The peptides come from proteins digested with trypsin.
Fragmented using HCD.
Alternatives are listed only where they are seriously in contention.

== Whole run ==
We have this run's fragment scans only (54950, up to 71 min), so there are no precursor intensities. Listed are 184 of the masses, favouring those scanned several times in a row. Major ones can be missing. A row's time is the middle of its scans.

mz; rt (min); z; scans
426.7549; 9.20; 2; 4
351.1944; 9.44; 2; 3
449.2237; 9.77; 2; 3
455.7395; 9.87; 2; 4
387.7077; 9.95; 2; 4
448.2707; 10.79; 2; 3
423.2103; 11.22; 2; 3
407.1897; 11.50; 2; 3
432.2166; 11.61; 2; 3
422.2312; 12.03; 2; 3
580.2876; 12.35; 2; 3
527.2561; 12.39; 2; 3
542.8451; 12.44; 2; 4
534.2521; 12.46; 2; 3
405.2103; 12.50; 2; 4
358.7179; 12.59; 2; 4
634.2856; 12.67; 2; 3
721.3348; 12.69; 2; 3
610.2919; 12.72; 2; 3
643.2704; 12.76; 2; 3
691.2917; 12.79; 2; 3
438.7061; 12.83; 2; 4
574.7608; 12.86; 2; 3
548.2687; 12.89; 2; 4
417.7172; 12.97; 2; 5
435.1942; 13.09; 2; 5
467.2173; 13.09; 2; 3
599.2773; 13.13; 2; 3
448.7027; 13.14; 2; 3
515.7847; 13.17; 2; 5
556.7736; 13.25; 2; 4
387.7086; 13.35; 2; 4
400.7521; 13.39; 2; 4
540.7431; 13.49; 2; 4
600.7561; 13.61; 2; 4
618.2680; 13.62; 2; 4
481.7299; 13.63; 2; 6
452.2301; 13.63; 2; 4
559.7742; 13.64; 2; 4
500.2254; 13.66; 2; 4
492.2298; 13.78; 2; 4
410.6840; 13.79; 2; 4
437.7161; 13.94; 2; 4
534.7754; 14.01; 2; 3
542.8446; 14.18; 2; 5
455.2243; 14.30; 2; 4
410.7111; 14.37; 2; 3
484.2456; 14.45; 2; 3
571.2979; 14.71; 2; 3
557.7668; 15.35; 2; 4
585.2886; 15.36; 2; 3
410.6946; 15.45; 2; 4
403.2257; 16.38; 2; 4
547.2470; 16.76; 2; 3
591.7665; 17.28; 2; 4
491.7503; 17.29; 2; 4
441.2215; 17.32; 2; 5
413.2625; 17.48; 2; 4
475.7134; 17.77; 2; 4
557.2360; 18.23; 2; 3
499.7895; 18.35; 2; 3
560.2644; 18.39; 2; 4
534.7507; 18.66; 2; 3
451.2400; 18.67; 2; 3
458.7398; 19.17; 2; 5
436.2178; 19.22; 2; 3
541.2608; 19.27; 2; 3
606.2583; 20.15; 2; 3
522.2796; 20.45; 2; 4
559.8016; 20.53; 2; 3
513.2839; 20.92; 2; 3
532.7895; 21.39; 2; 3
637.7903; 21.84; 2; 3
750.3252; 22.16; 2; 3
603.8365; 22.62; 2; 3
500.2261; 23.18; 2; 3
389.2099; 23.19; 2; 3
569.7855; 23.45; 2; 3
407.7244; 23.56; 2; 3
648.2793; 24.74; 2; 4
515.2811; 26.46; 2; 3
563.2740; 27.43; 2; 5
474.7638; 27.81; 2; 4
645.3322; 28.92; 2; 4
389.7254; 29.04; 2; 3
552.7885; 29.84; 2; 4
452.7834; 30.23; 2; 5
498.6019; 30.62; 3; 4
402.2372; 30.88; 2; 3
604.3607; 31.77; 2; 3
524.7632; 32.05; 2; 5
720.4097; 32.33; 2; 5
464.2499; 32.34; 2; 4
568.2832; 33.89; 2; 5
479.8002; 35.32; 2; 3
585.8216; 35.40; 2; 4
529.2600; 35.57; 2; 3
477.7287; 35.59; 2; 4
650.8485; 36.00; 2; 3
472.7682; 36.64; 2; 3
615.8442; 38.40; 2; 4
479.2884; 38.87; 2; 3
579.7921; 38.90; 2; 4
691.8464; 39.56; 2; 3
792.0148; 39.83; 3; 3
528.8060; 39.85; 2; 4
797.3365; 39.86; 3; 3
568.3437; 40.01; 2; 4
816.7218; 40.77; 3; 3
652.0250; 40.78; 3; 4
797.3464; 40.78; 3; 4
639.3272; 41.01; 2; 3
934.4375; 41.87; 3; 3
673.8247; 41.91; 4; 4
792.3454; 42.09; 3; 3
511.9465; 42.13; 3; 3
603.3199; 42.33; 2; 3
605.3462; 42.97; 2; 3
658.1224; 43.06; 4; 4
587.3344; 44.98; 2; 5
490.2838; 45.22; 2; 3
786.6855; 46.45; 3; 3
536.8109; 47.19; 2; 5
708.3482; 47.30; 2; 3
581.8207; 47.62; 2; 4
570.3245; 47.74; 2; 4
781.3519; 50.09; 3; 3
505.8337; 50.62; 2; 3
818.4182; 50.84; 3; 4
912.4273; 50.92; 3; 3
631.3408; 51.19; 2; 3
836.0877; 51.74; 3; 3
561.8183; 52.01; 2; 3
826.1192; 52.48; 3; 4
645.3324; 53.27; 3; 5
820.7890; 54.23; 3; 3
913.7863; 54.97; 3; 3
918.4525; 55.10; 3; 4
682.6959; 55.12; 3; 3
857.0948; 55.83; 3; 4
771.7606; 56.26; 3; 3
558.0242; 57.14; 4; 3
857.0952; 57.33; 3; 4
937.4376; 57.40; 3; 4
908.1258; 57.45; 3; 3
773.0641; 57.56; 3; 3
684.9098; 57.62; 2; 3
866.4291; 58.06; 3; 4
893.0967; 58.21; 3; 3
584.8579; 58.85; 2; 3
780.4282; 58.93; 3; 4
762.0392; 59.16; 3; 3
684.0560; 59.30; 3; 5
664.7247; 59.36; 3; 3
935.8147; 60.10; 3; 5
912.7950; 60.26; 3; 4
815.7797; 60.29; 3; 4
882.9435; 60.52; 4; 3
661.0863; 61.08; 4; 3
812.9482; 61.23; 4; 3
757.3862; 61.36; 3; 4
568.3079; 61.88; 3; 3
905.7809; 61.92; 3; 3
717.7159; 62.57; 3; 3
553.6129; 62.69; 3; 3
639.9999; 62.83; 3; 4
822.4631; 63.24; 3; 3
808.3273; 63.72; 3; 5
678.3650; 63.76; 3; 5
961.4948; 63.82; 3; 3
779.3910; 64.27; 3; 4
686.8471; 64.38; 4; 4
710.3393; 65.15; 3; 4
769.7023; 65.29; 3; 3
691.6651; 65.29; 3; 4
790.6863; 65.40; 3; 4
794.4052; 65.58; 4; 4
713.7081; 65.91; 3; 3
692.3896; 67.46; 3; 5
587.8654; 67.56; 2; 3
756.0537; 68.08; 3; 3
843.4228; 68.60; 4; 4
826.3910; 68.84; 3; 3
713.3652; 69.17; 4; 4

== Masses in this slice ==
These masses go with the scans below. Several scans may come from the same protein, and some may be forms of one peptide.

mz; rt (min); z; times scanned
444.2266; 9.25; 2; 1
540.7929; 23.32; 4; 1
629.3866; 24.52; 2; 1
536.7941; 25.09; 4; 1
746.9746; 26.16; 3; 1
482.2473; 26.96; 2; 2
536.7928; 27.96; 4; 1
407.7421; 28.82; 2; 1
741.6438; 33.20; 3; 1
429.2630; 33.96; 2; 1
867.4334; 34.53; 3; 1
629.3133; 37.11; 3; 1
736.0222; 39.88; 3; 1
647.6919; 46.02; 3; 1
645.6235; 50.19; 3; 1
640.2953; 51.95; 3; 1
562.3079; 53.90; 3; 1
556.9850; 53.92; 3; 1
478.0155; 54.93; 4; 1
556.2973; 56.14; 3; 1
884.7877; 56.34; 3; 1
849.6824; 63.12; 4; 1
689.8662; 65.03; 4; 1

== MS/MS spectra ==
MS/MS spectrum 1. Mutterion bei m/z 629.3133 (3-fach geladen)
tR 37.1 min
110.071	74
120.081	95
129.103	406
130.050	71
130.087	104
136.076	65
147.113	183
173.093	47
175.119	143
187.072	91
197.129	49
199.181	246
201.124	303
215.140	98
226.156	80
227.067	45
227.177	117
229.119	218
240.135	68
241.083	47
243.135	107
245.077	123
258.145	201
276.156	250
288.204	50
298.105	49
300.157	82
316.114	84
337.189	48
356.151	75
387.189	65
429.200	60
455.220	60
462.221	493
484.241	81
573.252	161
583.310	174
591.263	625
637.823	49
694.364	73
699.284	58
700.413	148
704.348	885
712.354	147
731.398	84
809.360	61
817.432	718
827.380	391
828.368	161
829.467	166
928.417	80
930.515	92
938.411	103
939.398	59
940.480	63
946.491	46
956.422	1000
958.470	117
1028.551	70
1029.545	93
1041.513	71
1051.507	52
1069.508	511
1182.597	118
Plausible peptides:
1. KPEEVEDEILLEGEEK	0.99
Fragment ions:
b8	956.42
y6	704.35
y7	817.43
y5	591.26
b9	1069.51
y4	462.22
y1-H2O	129.10
b7	827.38
internal EV-CO	201.12
y2	276.16
internal IL-CO	199.18
internal EV	229.12
y2-H2O	258.15
y1	147.11
b5	583.31
y5-H2O	573.25
b6	712.35
internal ED	245.08
b10	1182.60
internal IL	227.18
internal EI	243.14
y1-NH3	130.09
b8-H2O	938.41
internal EI-CO	215.14
y8	930.52
internal EG	187.07
internal EGE	316.11
internal LEG	300.16
b4	484.24
b2	226.16
a9	1041.51
y3-H2O	387.19
internal LEGE	429.20
b8-NH3	939.40
internal PEEVED	699.28
internal EGE-H2O	298.11
b3-H2O	337.19
internal ED-H2O	227.07

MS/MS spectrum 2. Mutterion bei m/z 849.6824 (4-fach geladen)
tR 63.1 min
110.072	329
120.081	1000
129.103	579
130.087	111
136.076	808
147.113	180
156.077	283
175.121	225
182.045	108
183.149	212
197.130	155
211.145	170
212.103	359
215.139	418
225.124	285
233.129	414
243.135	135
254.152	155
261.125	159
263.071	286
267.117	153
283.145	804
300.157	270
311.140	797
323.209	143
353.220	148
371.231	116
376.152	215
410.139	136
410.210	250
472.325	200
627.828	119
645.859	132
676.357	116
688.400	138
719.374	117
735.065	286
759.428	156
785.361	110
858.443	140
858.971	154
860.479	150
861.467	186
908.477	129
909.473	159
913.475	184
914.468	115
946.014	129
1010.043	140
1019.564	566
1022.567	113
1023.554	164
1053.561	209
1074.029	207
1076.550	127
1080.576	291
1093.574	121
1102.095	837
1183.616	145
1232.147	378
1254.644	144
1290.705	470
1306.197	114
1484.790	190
Plausible peptides:
1. FYVLDM[+15.9949]FPYPSGAGLHVGHPLGYTATDILAR via the M+1 peak	0.99
Fragment ions:
imm. F	120.08
y22++	1102.10
imm. Y	136.08
a2	283.15
b2	311.14
y12	1290.71
internal PY-CO	233.13
y24++	1232.15
imm. H	110.07
y10	1080.58
y22+++	735.07
internal DM[+15.9949]	263.07
b3	410.21
y1	175.12
internal LDM[+15.9949]	376.15
internal PL-CO	183.15
y21++	1053.56
y4	472.33
y14	1484.79
internal PL	211.15
y9	1023.55
internal PY	261.13
y7	759.43
y8	860.48
y23++	1183.62
y20++	1010.04
y6	688.40
internal DM[+15.9949]F	410.14
y12++	645.86
y18++	946.01
y22-NH3++	1093.57
b6	785.36

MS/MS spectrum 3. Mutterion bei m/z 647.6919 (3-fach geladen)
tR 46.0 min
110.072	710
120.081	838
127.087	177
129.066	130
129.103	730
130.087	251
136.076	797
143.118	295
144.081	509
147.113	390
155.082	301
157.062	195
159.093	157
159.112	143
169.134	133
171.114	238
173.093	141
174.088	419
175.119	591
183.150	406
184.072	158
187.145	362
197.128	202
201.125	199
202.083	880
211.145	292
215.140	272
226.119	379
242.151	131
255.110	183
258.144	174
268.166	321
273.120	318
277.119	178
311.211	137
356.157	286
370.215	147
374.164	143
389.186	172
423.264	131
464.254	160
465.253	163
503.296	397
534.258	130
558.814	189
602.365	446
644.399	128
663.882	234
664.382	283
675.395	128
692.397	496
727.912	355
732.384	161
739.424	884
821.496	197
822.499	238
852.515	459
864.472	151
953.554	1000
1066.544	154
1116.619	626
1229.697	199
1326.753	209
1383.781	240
Plausible peptides:
1. NSATLAGPLYTLHVSQIR	0.99
Fragment ions:
y8	953.55
y6	739.42
b2	202.08
imm. Y	136.08
imm. H	110.07
y9	1116.62
y1	175.12
y12++	692.40
y7	852.52
y5	602.37
a2	174.09
internal PL-CO	183.15
y4	503.30
internal AGP	226.12
internal TL-CO	187.15
y13++	727.91
internal GPL	268.17
b3	273.12
internal GP	155.08
internal PL	211.15
b4-H2O	356.16
y11++ iso1	664.38
internal TL	215.14
y12	1383.78
y11++	663.88
y11	1326.75
internal TL-H2O	197.13
y10	1229.70
y9++	558.81
b3-H2O	255.11
internal GP-CO	127.09
b2-H2O	184.07
y6++	370.22
b4	374.16
internal AT	173.09
internal QI	242.15
internal AG	129.07

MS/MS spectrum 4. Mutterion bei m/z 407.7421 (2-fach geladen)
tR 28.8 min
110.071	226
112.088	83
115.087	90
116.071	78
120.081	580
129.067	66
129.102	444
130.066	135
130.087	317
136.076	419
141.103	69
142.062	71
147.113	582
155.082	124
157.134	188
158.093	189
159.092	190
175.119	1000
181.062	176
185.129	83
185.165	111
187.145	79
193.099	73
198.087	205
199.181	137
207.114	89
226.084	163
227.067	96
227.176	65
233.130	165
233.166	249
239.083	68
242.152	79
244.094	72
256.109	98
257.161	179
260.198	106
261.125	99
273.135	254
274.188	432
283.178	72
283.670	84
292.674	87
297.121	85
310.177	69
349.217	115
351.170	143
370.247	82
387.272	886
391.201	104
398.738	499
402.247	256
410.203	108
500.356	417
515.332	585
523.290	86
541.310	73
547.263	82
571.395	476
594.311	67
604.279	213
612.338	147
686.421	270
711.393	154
Plausible peptides:
1. QDALLVR	0.99
Fragment ions:
y1	175.12
y3	387.27
precursor-H2O++	398.74
y5	571.40
y2	274.19
y4	500.36
y6	686.42
y1-NH3	158.09
y2-NH3	257.16
b2-H2O	226.08
b4-H2O	410.20
b2-NH3	227.07
b5-H2O	523.29
b3-H2O	297.12
imm. R-NH3	112.09
y3-NH3	370.25
b2	244.09

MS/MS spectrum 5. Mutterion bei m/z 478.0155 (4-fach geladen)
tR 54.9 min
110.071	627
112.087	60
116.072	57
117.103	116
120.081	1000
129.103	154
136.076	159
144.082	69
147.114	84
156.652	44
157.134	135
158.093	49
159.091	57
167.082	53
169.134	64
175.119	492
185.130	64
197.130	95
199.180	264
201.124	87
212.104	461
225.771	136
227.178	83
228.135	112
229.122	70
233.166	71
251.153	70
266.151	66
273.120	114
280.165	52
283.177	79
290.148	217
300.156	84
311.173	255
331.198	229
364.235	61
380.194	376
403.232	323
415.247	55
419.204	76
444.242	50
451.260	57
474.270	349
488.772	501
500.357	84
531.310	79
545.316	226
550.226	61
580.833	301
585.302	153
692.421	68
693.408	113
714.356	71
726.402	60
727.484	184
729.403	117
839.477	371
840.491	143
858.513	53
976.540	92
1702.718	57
Plausible peptides:
1. FDRPPILHLAFQALDR	0.99
Fragment ions:
imm. F	120.08
imm. H	110.07
b8++	488.77
y1	175.12
b7	839.48
y4	474.27
y3	403.23
b10++	580.83
internal IL-CO	199.18
b9++	545.32
y2	290.15
y5-NH3	585.30
internal LA-CO	157.13
y2-NH3	273.12
b8	976.54
internal ALD	300.16
internal IL	227.18
b3	419.20
internal LH	251.15
y4-NH3++	229.12
internal LA	185.13
internal ILH	364.24
imm. R-NH3	112.09
b6	726.40
y1-NH3	158.09

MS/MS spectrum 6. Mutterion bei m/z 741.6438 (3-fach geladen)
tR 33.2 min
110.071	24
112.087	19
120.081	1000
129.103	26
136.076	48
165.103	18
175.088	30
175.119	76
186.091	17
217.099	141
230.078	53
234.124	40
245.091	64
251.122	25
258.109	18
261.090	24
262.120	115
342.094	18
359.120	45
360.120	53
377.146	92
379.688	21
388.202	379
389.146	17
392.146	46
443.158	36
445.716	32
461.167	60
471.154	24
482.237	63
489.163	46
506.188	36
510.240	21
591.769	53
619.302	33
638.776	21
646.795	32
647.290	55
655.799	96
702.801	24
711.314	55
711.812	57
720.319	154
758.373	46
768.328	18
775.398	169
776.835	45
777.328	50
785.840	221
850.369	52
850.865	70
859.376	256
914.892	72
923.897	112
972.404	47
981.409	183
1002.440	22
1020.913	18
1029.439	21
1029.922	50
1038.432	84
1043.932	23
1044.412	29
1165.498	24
Plausible peptides:
1. FNDEFMEQYEDHRGYSR	0.99
Fragment ions:
imm. F	120.08
y6++	388.20
y13++	859.38
y12++	785.84
y6	775.40
y11++	720.32
b2	262.12
y14++	923.90
y10++	655.80
b3	377.15
y16++	1038.43
y1	175.12
y14-H2O++	914.89
y13-NH3++	850.87
b2-NH3	245.09
y4	482.24
y11-NH3++	711.81
y10-NH3++	647.29
y11-H2O++	711.31
y9++	591.77
internal ND	230.08
b3-NH3	360.12
y13-H2O++	850.37
y12-NH3++	777.33
y16-NH3++	1029.92
imm. Y	136.08
b4-NH3	489.16
internal DEF	392.15
y6-NH3	758.37
internal NDE	359.12
y12-H2O++	776.84
a2	234.12
b4	506.19
y7++	445.72
y10-H2O++	646.80
y9-NH3	1165.50
imm. H	110.07
internal ME	261.09
y8-NH3	1002.44
y8++	510.24
y6-NH3++	379.69
imm. R-NH3	112.09
internal EQ	258.11

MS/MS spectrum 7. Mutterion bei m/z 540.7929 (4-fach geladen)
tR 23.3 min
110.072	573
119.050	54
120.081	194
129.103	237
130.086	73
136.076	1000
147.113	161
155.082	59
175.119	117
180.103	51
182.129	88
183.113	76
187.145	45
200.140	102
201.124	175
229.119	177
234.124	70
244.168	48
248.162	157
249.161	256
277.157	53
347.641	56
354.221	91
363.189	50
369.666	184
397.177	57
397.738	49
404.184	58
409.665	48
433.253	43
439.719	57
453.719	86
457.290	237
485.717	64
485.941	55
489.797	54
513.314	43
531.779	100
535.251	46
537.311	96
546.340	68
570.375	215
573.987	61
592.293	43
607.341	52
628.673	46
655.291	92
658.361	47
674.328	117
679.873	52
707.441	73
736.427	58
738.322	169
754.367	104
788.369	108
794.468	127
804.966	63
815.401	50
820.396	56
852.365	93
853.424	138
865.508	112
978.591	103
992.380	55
Plausible peptides:
1. YLM[+15.9949]QHGSHVILASHLGRPK	0.99
Fragment ions:
imm. Y	136.08
imm. H	110.07
a2	249.16
y1-H2O	129.10
y4	457.29
y5	570.38
y1	147.11
y7	794.47
y8	865.51
y9	978.59
y6++	354.22
y1-NH3	130.09
y6	707.44
y10++	546.34
b8++	485.72
y15++	804.97
y14++	736.43
y9++	489.80
b2	277.16
y7++	397.74
y2	244.17
y17+++	628.67
b9++	535.25
y8++	433.25

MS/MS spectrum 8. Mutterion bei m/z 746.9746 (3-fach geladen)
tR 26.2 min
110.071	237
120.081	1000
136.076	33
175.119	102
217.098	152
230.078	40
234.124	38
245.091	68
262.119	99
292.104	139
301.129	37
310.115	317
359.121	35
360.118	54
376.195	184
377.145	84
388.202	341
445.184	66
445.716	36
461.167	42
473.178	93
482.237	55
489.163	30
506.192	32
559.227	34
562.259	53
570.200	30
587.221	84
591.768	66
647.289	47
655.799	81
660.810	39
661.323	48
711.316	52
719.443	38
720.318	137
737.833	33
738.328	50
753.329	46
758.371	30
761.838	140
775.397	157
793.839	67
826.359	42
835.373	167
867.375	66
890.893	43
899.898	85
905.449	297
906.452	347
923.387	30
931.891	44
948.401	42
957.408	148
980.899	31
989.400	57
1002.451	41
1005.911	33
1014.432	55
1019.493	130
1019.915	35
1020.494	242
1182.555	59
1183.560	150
Compared with scan 6, this peptide measures about 15.99 Da heavier. Shared peaks include scan 6's y1, y4, y6, y6++, y7++, y9++, y10++ and y11++. Shifted by that mass, divided by the ion's charge: that scan's y12++ to 793.84, y13++ to 867.38, y14++ to 931.89.
Plausible peptides:
1. FNDEFM[+15.9949]EQYEDHRGYSR	0.99
Fragment ions:
imm. F	120.08
y6++	388.20
imm. H	110.07
y13-CH4SO++	835.37
y6	775.40
y12-CH4SO++	761.84
y11++	720.32
y1	175.12
b2	262.12
y14-CH4SO++	899.90
b3	377.15
y10++	655.80
b2-NH3	245.09
y12++	793.84
y13++	867.38
y9++	591.77
b15++	989.40
y4	482.24
b3-NH3	360.12
y11-H2O++	711.32
y10-NH3++	647.29
y14++	931.89
internal ND	230.08
a2	234.12
y7++	445.72
internal NDE	359.12
imm. Y	136.08
b4	506.19
y15-NH3++	980.90
b4-NH3	489.16
y14-NH3++	923.39
y6-NH3	758.37
Apparently also in the isolation window: GDHYNPFVADGGSR (2+), giving b3 310.12, y4 376.20, b4 473.18, y6 562.26, b5 587.22, y7 661.32, y9 905.45, y10 1019.49, y11 1182.56

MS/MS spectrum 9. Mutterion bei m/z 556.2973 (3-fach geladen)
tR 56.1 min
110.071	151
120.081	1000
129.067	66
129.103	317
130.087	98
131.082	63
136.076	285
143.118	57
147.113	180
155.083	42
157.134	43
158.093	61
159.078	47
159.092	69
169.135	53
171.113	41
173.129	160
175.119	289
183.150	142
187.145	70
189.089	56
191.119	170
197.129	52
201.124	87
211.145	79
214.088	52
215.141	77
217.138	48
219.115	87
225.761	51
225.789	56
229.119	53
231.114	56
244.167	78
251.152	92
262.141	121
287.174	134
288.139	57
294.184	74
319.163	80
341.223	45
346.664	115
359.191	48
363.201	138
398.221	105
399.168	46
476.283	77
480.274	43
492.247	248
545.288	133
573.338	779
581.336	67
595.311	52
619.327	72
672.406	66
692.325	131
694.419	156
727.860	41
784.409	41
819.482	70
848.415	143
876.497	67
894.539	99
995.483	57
Plausible peptides:
1. LHFFM[+15.9949]VGFVPLTSR	0.99
Fragment ions:
imm. F	120.08
y5	573.34
y1	175.12
imm. H	110.07
b7	848.42
internal PL-CO	183.15
y3	363.20
y5++	287.17
b4	545.29
b5	692.33
b5++	346.66
b3	398.22
b2	251.15
internal PL	211.15
y4	476.28
internal LT	215.14
y7	819.48
internal LT-CO	187.15
y8	876.50
y6	672.41
y1-NH3	158.09
b8	995.48
internal TS	189.09
internal VP-CO	169.14
internal VP	197.13

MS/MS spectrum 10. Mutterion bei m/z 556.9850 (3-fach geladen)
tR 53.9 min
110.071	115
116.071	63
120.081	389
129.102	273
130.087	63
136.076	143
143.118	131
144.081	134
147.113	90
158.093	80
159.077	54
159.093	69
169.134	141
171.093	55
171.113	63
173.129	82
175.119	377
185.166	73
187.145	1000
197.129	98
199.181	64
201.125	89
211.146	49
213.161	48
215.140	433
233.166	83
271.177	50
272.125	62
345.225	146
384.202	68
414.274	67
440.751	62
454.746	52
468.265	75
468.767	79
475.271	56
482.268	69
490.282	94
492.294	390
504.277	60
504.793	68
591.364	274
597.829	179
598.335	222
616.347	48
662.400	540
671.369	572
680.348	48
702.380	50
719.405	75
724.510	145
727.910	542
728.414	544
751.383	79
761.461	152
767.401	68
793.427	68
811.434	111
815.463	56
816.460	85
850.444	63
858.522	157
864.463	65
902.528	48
Plausible peptides:
1. TLLFGEKPVAVFGIR and a sodium ion in place of a proton (+21.982 Da), position not fixed by the fragments	0.90
Fragment ions:
a2	187.15
y12++	671.37
y13++ iso1	728.41
y13++	727.91
y6	662.40
b2	215.14
y4	492.29
imm. F	120.08
y1	175.12
y5	591.36
y8	858.52
y7	761.46
y3	345.23
internal VA-CO	143.12
b7	811.43
b2-H2O	197.13
y1-NH3	158.09
y13-NH3++	719.41
b7-H2O	793.43
internal VA	171.11
b9++	504.28
y4-NH3	475.27
b8++	454.75
y2-NH3	271.18

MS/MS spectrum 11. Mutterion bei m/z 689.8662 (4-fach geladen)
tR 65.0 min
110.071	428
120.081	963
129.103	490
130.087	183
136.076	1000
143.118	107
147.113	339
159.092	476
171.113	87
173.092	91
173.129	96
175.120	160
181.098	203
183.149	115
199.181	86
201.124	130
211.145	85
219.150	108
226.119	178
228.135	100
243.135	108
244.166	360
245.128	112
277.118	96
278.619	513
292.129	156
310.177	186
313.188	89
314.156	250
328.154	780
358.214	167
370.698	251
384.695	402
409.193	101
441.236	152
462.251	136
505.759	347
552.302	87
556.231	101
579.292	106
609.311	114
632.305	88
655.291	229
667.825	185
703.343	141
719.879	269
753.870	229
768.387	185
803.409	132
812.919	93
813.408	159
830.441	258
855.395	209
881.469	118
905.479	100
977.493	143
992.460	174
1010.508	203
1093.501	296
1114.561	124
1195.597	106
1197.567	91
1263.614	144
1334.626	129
Plausible peptides:
1. YQGKPFLAQVWPGAVHFPDFLNPK	0.90
Fragment ions:
imm. Y	136.08
imm. F	120.08
y1-H2O	129.10
imm. W	159.09
imm. H	110.07
y2	244.17
y1	147.11
y13++	719.88
y7	830.44
y1-NH3	130.09
internal PGA	226.12
y3	358.21
y7-NH3	813.41
b2	292.13
y9	1114.56
b16-H2O++	881.47
internal PGAVHF	609.31
b8	905.48
internal GAV	228.14
y14++	812.92
internal LAQ	313.19

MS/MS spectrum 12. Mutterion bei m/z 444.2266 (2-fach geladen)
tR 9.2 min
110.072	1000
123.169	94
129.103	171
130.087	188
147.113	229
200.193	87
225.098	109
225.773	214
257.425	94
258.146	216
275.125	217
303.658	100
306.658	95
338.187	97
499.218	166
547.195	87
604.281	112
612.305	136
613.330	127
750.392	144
Plausible peptides:
1. HHSHLEK	0.90
Fragment ions:
imm. H	110.07
y1	147.11
b2	275.13
y2-H2O	258.15
y1-NH3	130.09
y1-H2O	129.10
b4	499.22
y6	750.39
b5	612.31
y5	613.33
internal HS	225.10
b5++	306.66

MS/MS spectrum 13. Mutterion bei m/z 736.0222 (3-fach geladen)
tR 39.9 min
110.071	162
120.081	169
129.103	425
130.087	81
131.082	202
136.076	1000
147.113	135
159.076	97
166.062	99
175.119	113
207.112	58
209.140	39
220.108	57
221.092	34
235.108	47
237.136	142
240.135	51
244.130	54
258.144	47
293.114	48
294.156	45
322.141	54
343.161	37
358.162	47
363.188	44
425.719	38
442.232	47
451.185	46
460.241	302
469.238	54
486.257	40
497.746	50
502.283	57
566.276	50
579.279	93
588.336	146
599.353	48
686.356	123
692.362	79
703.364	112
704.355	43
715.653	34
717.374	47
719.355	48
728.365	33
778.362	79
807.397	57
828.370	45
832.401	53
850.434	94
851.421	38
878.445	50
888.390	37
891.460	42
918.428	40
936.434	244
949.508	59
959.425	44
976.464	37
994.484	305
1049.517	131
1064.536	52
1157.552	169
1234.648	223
Plausible peptides:
1. SAYEKLDEIYGSFDKPSEK	0.99
Fragment ions:
imm. Y	136.08
y1-H2O	129.10
y9	994.48
y4	460.24
b8	936.43
a2	131.08
imm. F	120.08
y10	1157.55
y5	588.34
y1	147.11
b9	1049.52
y6	703.36
b2	159.08
y7	850.43
b5	579.28
y1-NH3	130.09
b6	692.36
internal AY-CO	207.11
b7	807.40
b3	322.14
y8++	469.24
internal DK	244.13
y9++	497.75
y15++	878.45
internal YE	293.11
internal LDE	358.16
y2-H2O	258.14
internal AY	235.11
y4-H2O	442.23
b4	451.19
y3	363.19
b8-H2O	918.43
internal EKLD	486.26
y7++	425.72
internal YG	221.09

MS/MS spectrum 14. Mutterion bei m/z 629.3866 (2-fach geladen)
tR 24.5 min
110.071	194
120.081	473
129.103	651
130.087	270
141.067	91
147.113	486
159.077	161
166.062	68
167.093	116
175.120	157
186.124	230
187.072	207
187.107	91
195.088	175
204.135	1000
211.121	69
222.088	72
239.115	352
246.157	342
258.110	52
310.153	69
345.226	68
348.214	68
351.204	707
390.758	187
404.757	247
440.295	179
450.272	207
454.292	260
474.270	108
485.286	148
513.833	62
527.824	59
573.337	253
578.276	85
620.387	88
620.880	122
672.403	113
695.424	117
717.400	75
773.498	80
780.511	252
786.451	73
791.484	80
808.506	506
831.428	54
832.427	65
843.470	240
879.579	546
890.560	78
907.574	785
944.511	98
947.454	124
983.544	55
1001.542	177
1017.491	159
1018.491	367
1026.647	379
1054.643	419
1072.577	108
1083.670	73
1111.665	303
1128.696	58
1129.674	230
Plausible peptides:
1. KAERPLIVFGK	0.99
Fragment ions:
y2	204.14
b8	907.57
y3	351.20
y1-H2O	129.10
a8	879.58
b7	808.51
y1	147.11
imm. F	120.08
b9	1054.64
a9	1026.65
b10	1111.67
y1-NH3	130.09
b8++	454.29
a7	780.51
b7++	404.76
y2-H2O	186.12
y10	1129.67
y4	450.27
b4	485.29
precursor-NH3++	620.88
b6	695.42
y2-NH3	187.11
precursor-H2O++	620.39
y7	773.50
b7-NH3	791.48
a10	1083.67
b6++	348.21
b9++	527.82
Apparently also in the isolation window: GEAGTGNVVEAVR (2+), giving y1 175.12, b2 187.07, b3 258.11, y3 345.23, y4 474.27, y5 573.34, y6 672.40, y7 786.45, y8 843.47, y10 1001.54, y11 1072.58

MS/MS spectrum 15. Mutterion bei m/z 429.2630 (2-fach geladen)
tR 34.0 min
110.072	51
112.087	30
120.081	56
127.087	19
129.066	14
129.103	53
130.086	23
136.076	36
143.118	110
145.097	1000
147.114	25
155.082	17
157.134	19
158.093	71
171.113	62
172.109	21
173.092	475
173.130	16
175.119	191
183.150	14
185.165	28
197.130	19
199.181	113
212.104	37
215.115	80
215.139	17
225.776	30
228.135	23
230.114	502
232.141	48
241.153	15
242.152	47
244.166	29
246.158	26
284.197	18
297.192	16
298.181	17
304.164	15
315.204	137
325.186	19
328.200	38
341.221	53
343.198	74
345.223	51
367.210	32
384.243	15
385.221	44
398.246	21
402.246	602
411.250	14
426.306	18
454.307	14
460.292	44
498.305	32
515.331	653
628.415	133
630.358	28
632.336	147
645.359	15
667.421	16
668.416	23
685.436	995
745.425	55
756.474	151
Plausible peptides:
1. TAGLIGLGR	0.99
Fragment ions:
a2	145.10
y7	685.44
y5	515.33
y4	402.25
b3	230.11
b2	173.09
y1	175.12
y8	756.47
a4	315.20
y6	628.42
internal GL-CO	143.12
y2-NH3	215.12
b4	343.20
y1-NH3	158.09
internal GL	171.11
internal GLIG	341.22
y3	345.22
y2	232.14
internal AGL	242.15
y4-NH3	385.22
y3-NH3	328.20
b3-H2O	212.10
y5-NH3	498.31
imm. R-NH3	112.09
internal GLG	228.14
y7-NH3	668.42
b4-H2O	325.19
internal GLI	284.20
b2-H2O	155.08
internal AG	129.07

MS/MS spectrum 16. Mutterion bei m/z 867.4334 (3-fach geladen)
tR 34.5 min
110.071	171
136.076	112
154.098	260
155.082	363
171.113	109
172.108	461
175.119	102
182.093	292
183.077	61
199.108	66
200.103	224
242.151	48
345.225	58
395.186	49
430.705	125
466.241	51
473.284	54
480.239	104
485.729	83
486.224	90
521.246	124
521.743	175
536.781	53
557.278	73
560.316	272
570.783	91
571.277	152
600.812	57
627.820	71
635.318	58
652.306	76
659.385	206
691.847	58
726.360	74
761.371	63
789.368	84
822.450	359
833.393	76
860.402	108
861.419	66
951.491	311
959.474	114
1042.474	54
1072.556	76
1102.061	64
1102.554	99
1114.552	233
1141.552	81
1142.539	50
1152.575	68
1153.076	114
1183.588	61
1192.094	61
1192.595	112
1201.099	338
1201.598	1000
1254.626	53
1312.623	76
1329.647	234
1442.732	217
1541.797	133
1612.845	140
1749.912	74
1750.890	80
Plausible peptides:
1. QAPTGTGTHHAVLQSYEYVSQGLR	0.99
Fragment ions:
y10	1201.60
a2	172.11
y7	822.45
y22++	1201.10
y8	951.49
b2-H2O	182.09
y5	560.32
y11	1329.65
y9	1114.55
b2	200.10
y12	1442.73
y6	659.39
b11-NH3++	521.74
imm. H	110.07
b12-NH3++	571.28
y14	1612.85
y13	1541.80
b11-H2O++	521.25
y21++ iso1	1153.08
imm. Y	136.08
y22-NH3++	1192.60
internal AV	171.11
y1	175.12
y20++ iso1	1102.55
b12-H2O++	570.78
b10-NH3++	486.22
b10-H2O++	485.73
b12-NH3	1141.55
y11-NH3	1312.62
b9-H2O	833.39
b13-NH3++	627.82
y21++	1152.58
internal PT	199.11
y20++	1102.06
y10-H2O	1183.59
b2-NH3	183.08
y22-H2O++	1192.09
b14-NH3++	691.85
y3	345.23
y4	473.28
b11-NH3	1042.47
b13-NH3	1254.63
internal LQ	242.15

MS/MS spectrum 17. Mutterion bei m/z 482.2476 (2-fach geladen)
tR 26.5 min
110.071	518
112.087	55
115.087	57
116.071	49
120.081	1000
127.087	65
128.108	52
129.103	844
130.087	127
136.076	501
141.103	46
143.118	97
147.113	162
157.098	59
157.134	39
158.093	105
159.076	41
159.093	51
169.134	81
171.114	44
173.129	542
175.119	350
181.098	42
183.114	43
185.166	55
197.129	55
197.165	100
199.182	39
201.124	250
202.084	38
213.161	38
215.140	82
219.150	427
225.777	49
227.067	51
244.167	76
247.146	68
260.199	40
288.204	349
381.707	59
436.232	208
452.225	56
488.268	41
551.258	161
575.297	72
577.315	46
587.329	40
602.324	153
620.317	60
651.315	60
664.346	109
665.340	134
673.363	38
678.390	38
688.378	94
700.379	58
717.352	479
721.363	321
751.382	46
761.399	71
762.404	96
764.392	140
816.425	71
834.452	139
Plausible peptides:
1. FVDAQDIR	0.99
Fragment ions:
imm. F	120.08
y6	717.35
a2	219.15
y1	175.12
y2	288.20
y5	602.32
y1-NH3	158.09
y7	816.43
b2	247.15
imm. R-NH3	112.09

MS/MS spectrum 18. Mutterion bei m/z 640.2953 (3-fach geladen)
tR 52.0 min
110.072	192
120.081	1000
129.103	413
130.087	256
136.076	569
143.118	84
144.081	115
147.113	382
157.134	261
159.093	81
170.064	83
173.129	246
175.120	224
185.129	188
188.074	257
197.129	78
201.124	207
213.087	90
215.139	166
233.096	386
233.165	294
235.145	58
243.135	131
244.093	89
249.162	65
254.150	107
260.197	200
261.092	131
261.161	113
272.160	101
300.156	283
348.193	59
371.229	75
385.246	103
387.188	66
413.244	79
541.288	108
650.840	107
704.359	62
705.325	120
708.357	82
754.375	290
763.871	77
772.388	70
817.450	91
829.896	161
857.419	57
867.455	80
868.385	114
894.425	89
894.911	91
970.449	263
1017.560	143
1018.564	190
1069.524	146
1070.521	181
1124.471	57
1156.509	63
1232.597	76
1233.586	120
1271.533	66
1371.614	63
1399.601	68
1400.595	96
Plausible peptides:
1. MEDQDAFERDFFQLK	0.99
Fragment ions:
imm. F	120.08
y1-H2O	129.10
a2	233.10
y1	147.11
y1-NH3	130.09
y2	260.20
y13++	829.90
b2	261.09
y10++	650.84
y14++	894.43
y11++	708.36
y12-NH3++	763.87
y3-NH3	371.23
y12++	772.39

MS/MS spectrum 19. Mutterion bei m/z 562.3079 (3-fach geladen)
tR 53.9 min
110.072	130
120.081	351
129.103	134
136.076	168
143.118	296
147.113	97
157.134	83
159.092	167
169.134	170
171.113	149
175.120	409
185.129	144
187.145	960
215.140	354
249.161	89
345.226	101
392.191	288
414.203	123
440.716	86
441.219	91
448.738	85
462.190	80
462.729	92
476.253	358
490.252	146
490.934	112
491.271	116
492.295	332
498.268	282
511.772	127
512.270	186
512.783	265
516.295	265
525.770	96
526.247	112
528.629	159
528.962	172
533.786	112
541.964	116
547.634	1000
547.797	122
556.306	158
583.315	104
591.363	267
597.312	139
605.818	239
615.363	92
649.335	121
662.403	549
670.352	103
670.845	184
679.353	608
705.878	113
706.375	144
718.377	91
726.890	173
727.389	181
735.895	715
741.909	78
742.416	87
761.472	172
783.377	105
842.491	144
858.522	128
Compared with scan 10, the neutral mass is about 15.97 Da heavier. Recurring here: scan 10's b2, y1, y3, y4, y5, y6, y7 and y8. Shifted by that mass, divided by the ion's charge: that scan's b8++ to 462.73, b9++ to 512.27, y12++ to 679.35, y13++ to 735.90.
Plausible peptides:
1. TLLFGEKPVAVFGIR with a calcium ion in place of two protons (+37.947 Da); the site is not settled	0.90
Fragment ions:
a2	187.15
y13++	735.90
y12++	679.35
y6	662.40
y1	175.12
b2	215.14
imm. F	120.08
y4	492.30
internal VA-CO	143.12
y5	591.36
y11++	605.82
b9++	512.27
y13-NH3++	727.39
y13-H2O++	726.89
y7	761.47
y14+++ iso1	528.96
y14+++	528.63
precursor-H2O+++	556.31
internal VA	171.11
b11++	597.31
y8	858.52
b7++	414.20
y13+++ iso1	491.27
y13+++	490.93
y12-H2O++	670.35
y3	345.23
b8++	462.73

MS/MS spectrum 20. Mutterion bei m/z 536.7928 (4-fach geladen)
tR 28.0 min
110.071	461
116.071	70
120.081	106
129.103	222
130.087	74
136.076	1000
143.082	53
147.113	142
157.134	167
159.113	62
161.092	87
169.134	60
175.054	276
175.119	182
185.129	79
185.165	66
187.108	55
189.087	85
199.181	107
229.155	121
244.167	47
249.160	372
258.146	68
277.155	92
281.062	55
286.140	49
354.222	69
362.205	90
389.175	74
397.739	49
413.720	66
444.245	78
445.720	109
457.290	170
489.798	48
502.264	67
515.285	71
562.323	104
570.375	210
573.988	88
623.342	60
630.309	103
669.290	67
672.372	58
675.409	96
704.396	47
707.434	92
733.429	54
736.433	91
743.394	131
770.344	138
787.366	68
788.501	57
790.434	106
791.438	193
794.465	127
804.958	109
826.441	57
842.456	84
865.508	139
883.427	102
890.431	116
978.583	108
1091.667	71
Relative to scan 7, the neutral mass is about 16.00 Da lighter. Recurring here: that scan's y6++, y7, y7++, y8, y9, y9++, y14++ and y15++. Moved by the same mass, divided by the ion's charge: scan 7's y17+++ to 623.34.
Plausible peptides:
1. YLMQHGSHVILASHLGRPK	0.99
Fragment ions:
imm. Y	136.08
imm. H	110.07
a2	249.16
y1-H2O	129.10
y5	570.38
y4	457.29
y1	147.11
y8	865.51
y7	794.47
y15++	804.96
y9	978.58
b2	277.16
y6	707.43
y14++	736.43
y1-NH3	130.09
y10	1091.67
y6++	354.22
y17+++	623.34
y7++	397.74
y9++	489.80
y2	244.17
Apparently also in the isolation window: ALM[+15.9949]LDAPAEK (2+), giving b2 185.13, y4 444.25, y5 515.29, y6 630.31, y7 743.39, y8 890.43

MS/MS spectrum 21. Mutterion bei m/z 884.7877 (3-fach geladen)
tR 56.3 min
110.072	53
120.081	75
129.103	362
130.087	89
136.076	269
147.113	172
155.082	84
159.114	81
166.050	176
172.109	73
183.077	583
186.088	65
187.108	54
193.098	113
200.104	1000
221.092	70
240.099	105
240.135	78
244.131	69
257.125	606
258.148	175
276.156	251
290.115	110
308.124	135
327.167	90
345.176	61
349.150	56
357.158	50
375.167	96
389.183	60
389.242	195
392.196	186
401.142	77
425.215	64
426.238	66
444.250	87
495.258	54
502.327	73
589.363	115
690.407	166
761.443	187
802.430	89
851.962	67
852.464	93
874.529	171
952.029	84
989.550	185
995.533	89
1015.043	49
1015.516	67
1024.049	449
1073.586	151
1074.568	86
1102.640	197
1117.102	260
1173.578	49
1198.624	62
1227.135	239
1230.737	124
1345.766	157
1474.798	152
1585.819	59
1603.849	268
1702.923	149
Plausible peptides:
1. AQGYSVGSSLVEEDKLDLATSLIEK	0.99
Fragment ions:
b2	200.10
b3	257.13
b2-NH3	183.08
y19++	1024.05
y1-H2O	129.10
imm. Y	136.08
y14	1603.85
y21++	1117.10
y2	276.16
y23++	1227.14
y10	1102.64
y3	389.24
y7	761.44
y9	989.55
y2-H2O	258.15
y1	147.11
y8	874.53
y6	690.41
y12	1345.77
y13	1474.80
y20++	1073.59
y15	1702.92
internal GYS	308.12
y11	1230.74
y5	589.36
internal GY-CO	193.10
internal GYS-H2O	290.12
b3-NH3	240.10
y15++ iso1	852.46
y18++	995.53
y14++	802.43
y1-NH3	130.09
y17++	952.03
internal SV-CO	159.11
y4	502.33
a2	172.11
internal GY	221.09
internal DK	244.13
y15++	851.96
internal QG	186.09
y22++	1198.62
internal GSSL	345.18
internal QGY	349.15
internal SV	187.11
y19-H2O++	1015.04

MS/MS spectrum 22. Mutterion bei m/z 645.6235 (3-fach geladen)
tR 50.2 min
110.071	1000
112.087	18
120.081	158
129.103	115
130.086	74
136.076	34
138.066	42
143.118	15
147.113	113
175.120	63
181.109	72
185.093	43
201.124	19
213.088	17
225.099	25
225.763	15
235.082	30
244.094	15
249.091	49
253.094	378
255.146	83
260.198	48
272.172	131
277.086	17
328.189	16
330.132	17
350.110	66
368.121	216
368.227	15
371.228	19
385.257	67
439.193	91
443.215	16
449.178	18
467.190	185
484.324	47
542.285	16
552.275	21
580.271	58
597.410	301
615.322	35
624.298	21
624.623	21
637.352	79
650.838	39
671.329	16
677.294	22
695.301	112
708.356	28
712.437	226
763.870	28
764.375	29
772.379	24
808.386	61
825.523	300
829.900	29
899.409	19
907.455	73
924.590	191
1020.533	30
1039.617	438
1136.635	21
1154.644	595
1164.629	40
Against scan 18, this peptide measures about 15.98 Da heavier. Recurring here: that scan's y1, y2, y10++, y11++, y12++ and y13++.
Plausible peptides:
1. M[+15.9949]EDQDAFERDFFQLK	0.90
Fragment ions:
imm. F	120.08
y1-H2O	129.10
y1	147.11
y1-NH3	130.09
a2	249.09
y2	260.20
y10++	650.84
y9++	615.32
y13++	829.90
y12-NH3++ iso1	764.38
y12-NH3++	763.87
y11++	708.36
y12++	772.38
precursor-CH4SO+++	624.30
y3-NH3	371.23
imm. R-NH3	112.09
b2-CH4SO	213.09
b2	277.09
Apparently also in the isolation window: HDDVIDLVIPR (2+), giving y1 175.12, b2 253.09, y2 272.17, b3 368.12, y3 385.26, b4 467.19, y4 484.32, b5 580.27, y5 597.41, b6 695.30, y6 712.44, b7 808.39, y7 825.52, b8 907.46, y8 924.59, b9 1020.53, y9 1039.62, y10 1154.64

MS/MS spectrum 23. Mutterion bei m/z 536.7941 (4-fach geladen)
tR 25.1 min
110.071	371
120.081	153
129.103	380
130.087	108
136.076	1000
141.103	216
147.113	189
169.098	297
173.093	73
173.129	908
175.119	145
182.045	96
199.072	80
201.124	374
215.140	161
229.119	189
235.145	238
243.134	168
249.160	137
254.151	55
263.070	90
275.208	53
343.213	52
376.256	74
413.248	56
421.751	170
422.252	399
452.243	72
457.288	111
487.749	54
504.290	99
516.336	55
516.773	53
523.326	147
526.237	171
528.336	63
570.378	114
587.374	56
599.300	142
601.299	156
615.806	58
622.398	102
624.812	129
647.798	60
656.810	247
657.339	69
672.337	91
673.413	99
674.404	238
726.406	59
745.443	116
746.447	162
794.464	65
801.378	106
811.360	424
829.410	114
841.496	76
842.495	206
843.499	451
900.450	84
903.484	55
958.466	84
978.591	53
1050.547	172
Same precursor as scan 20, but 3 min earlier. Shared peaks include scan 20's y1, y4, y5, y7 and y9.
Plausible peptides:
1. YLMQHGSHVILASHLGRPK	0.90
Fragment ions:
imm. Y	136.08
y1-H2O	129.10
imm. H	110.07
y1	147.11
a2	249.16
y5	570.38
y4	457.29
y1-NH3	130.09
y7	794.46
y9	978.59

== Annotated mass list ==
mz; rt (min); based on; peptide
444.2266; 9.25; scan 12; HHSHLEK
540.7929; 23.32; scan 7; YLM[+15.9949]QHGSHVILASHLGRPK
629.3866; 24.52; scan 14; KAERPLIVFGK
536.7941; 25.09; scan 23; YLMQHGSHVILASHLGRPK
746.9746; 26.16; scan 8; FNDEFM[+15.9949]EQYEDHRGYSR
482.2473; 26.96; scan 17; FVDAQDIR
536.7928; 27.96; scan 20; YLMQHGSHVILASHLGRPK
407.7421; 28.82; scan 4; QDALLVR
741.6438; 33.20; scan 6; FNDEFMEQYEDHRGYSR
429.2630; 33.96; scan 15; TAGLIGLGR
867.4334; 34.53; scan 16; QAPTGTGTHHAVLQSYEYVSQGLR
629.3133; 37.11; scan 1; KPEEVEDEILLEGEEK
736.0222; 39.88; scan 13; SAYEKLDEIYGSFDKPSEK
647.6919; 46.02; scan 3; NSATLAGPLYTLHVSQIR
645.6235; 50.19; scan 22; M[+15.9949]EDQDAFERDFFQLK
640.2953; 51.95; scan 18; MEDQDAFERDFFQLK
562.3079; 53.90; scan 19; TLLFGEKPVAVFGIR plus a calcium ion in place of two protons (+37.947 Da), site not determined
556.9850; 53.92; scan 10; TLLFGEKPVAVFGIR plus a sodium ion in place of a proton (+21.982 Da), site not determined
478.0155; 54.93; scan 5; FDRPPILHLAFQALDR
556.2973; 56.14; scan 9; LHFFM[+15.9949]VGFVPLTSR
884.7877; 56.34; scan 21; AQGYSVGSSLVEEDKLDLATSLIEK
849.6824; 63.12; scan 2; FYVLDM[+15.9949]FPYPSGAGLHVGHPLGYTATDILAR via the M+1 peak
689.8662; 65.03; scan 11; YQGKPFLAQVWPGAVHFPDFLNPK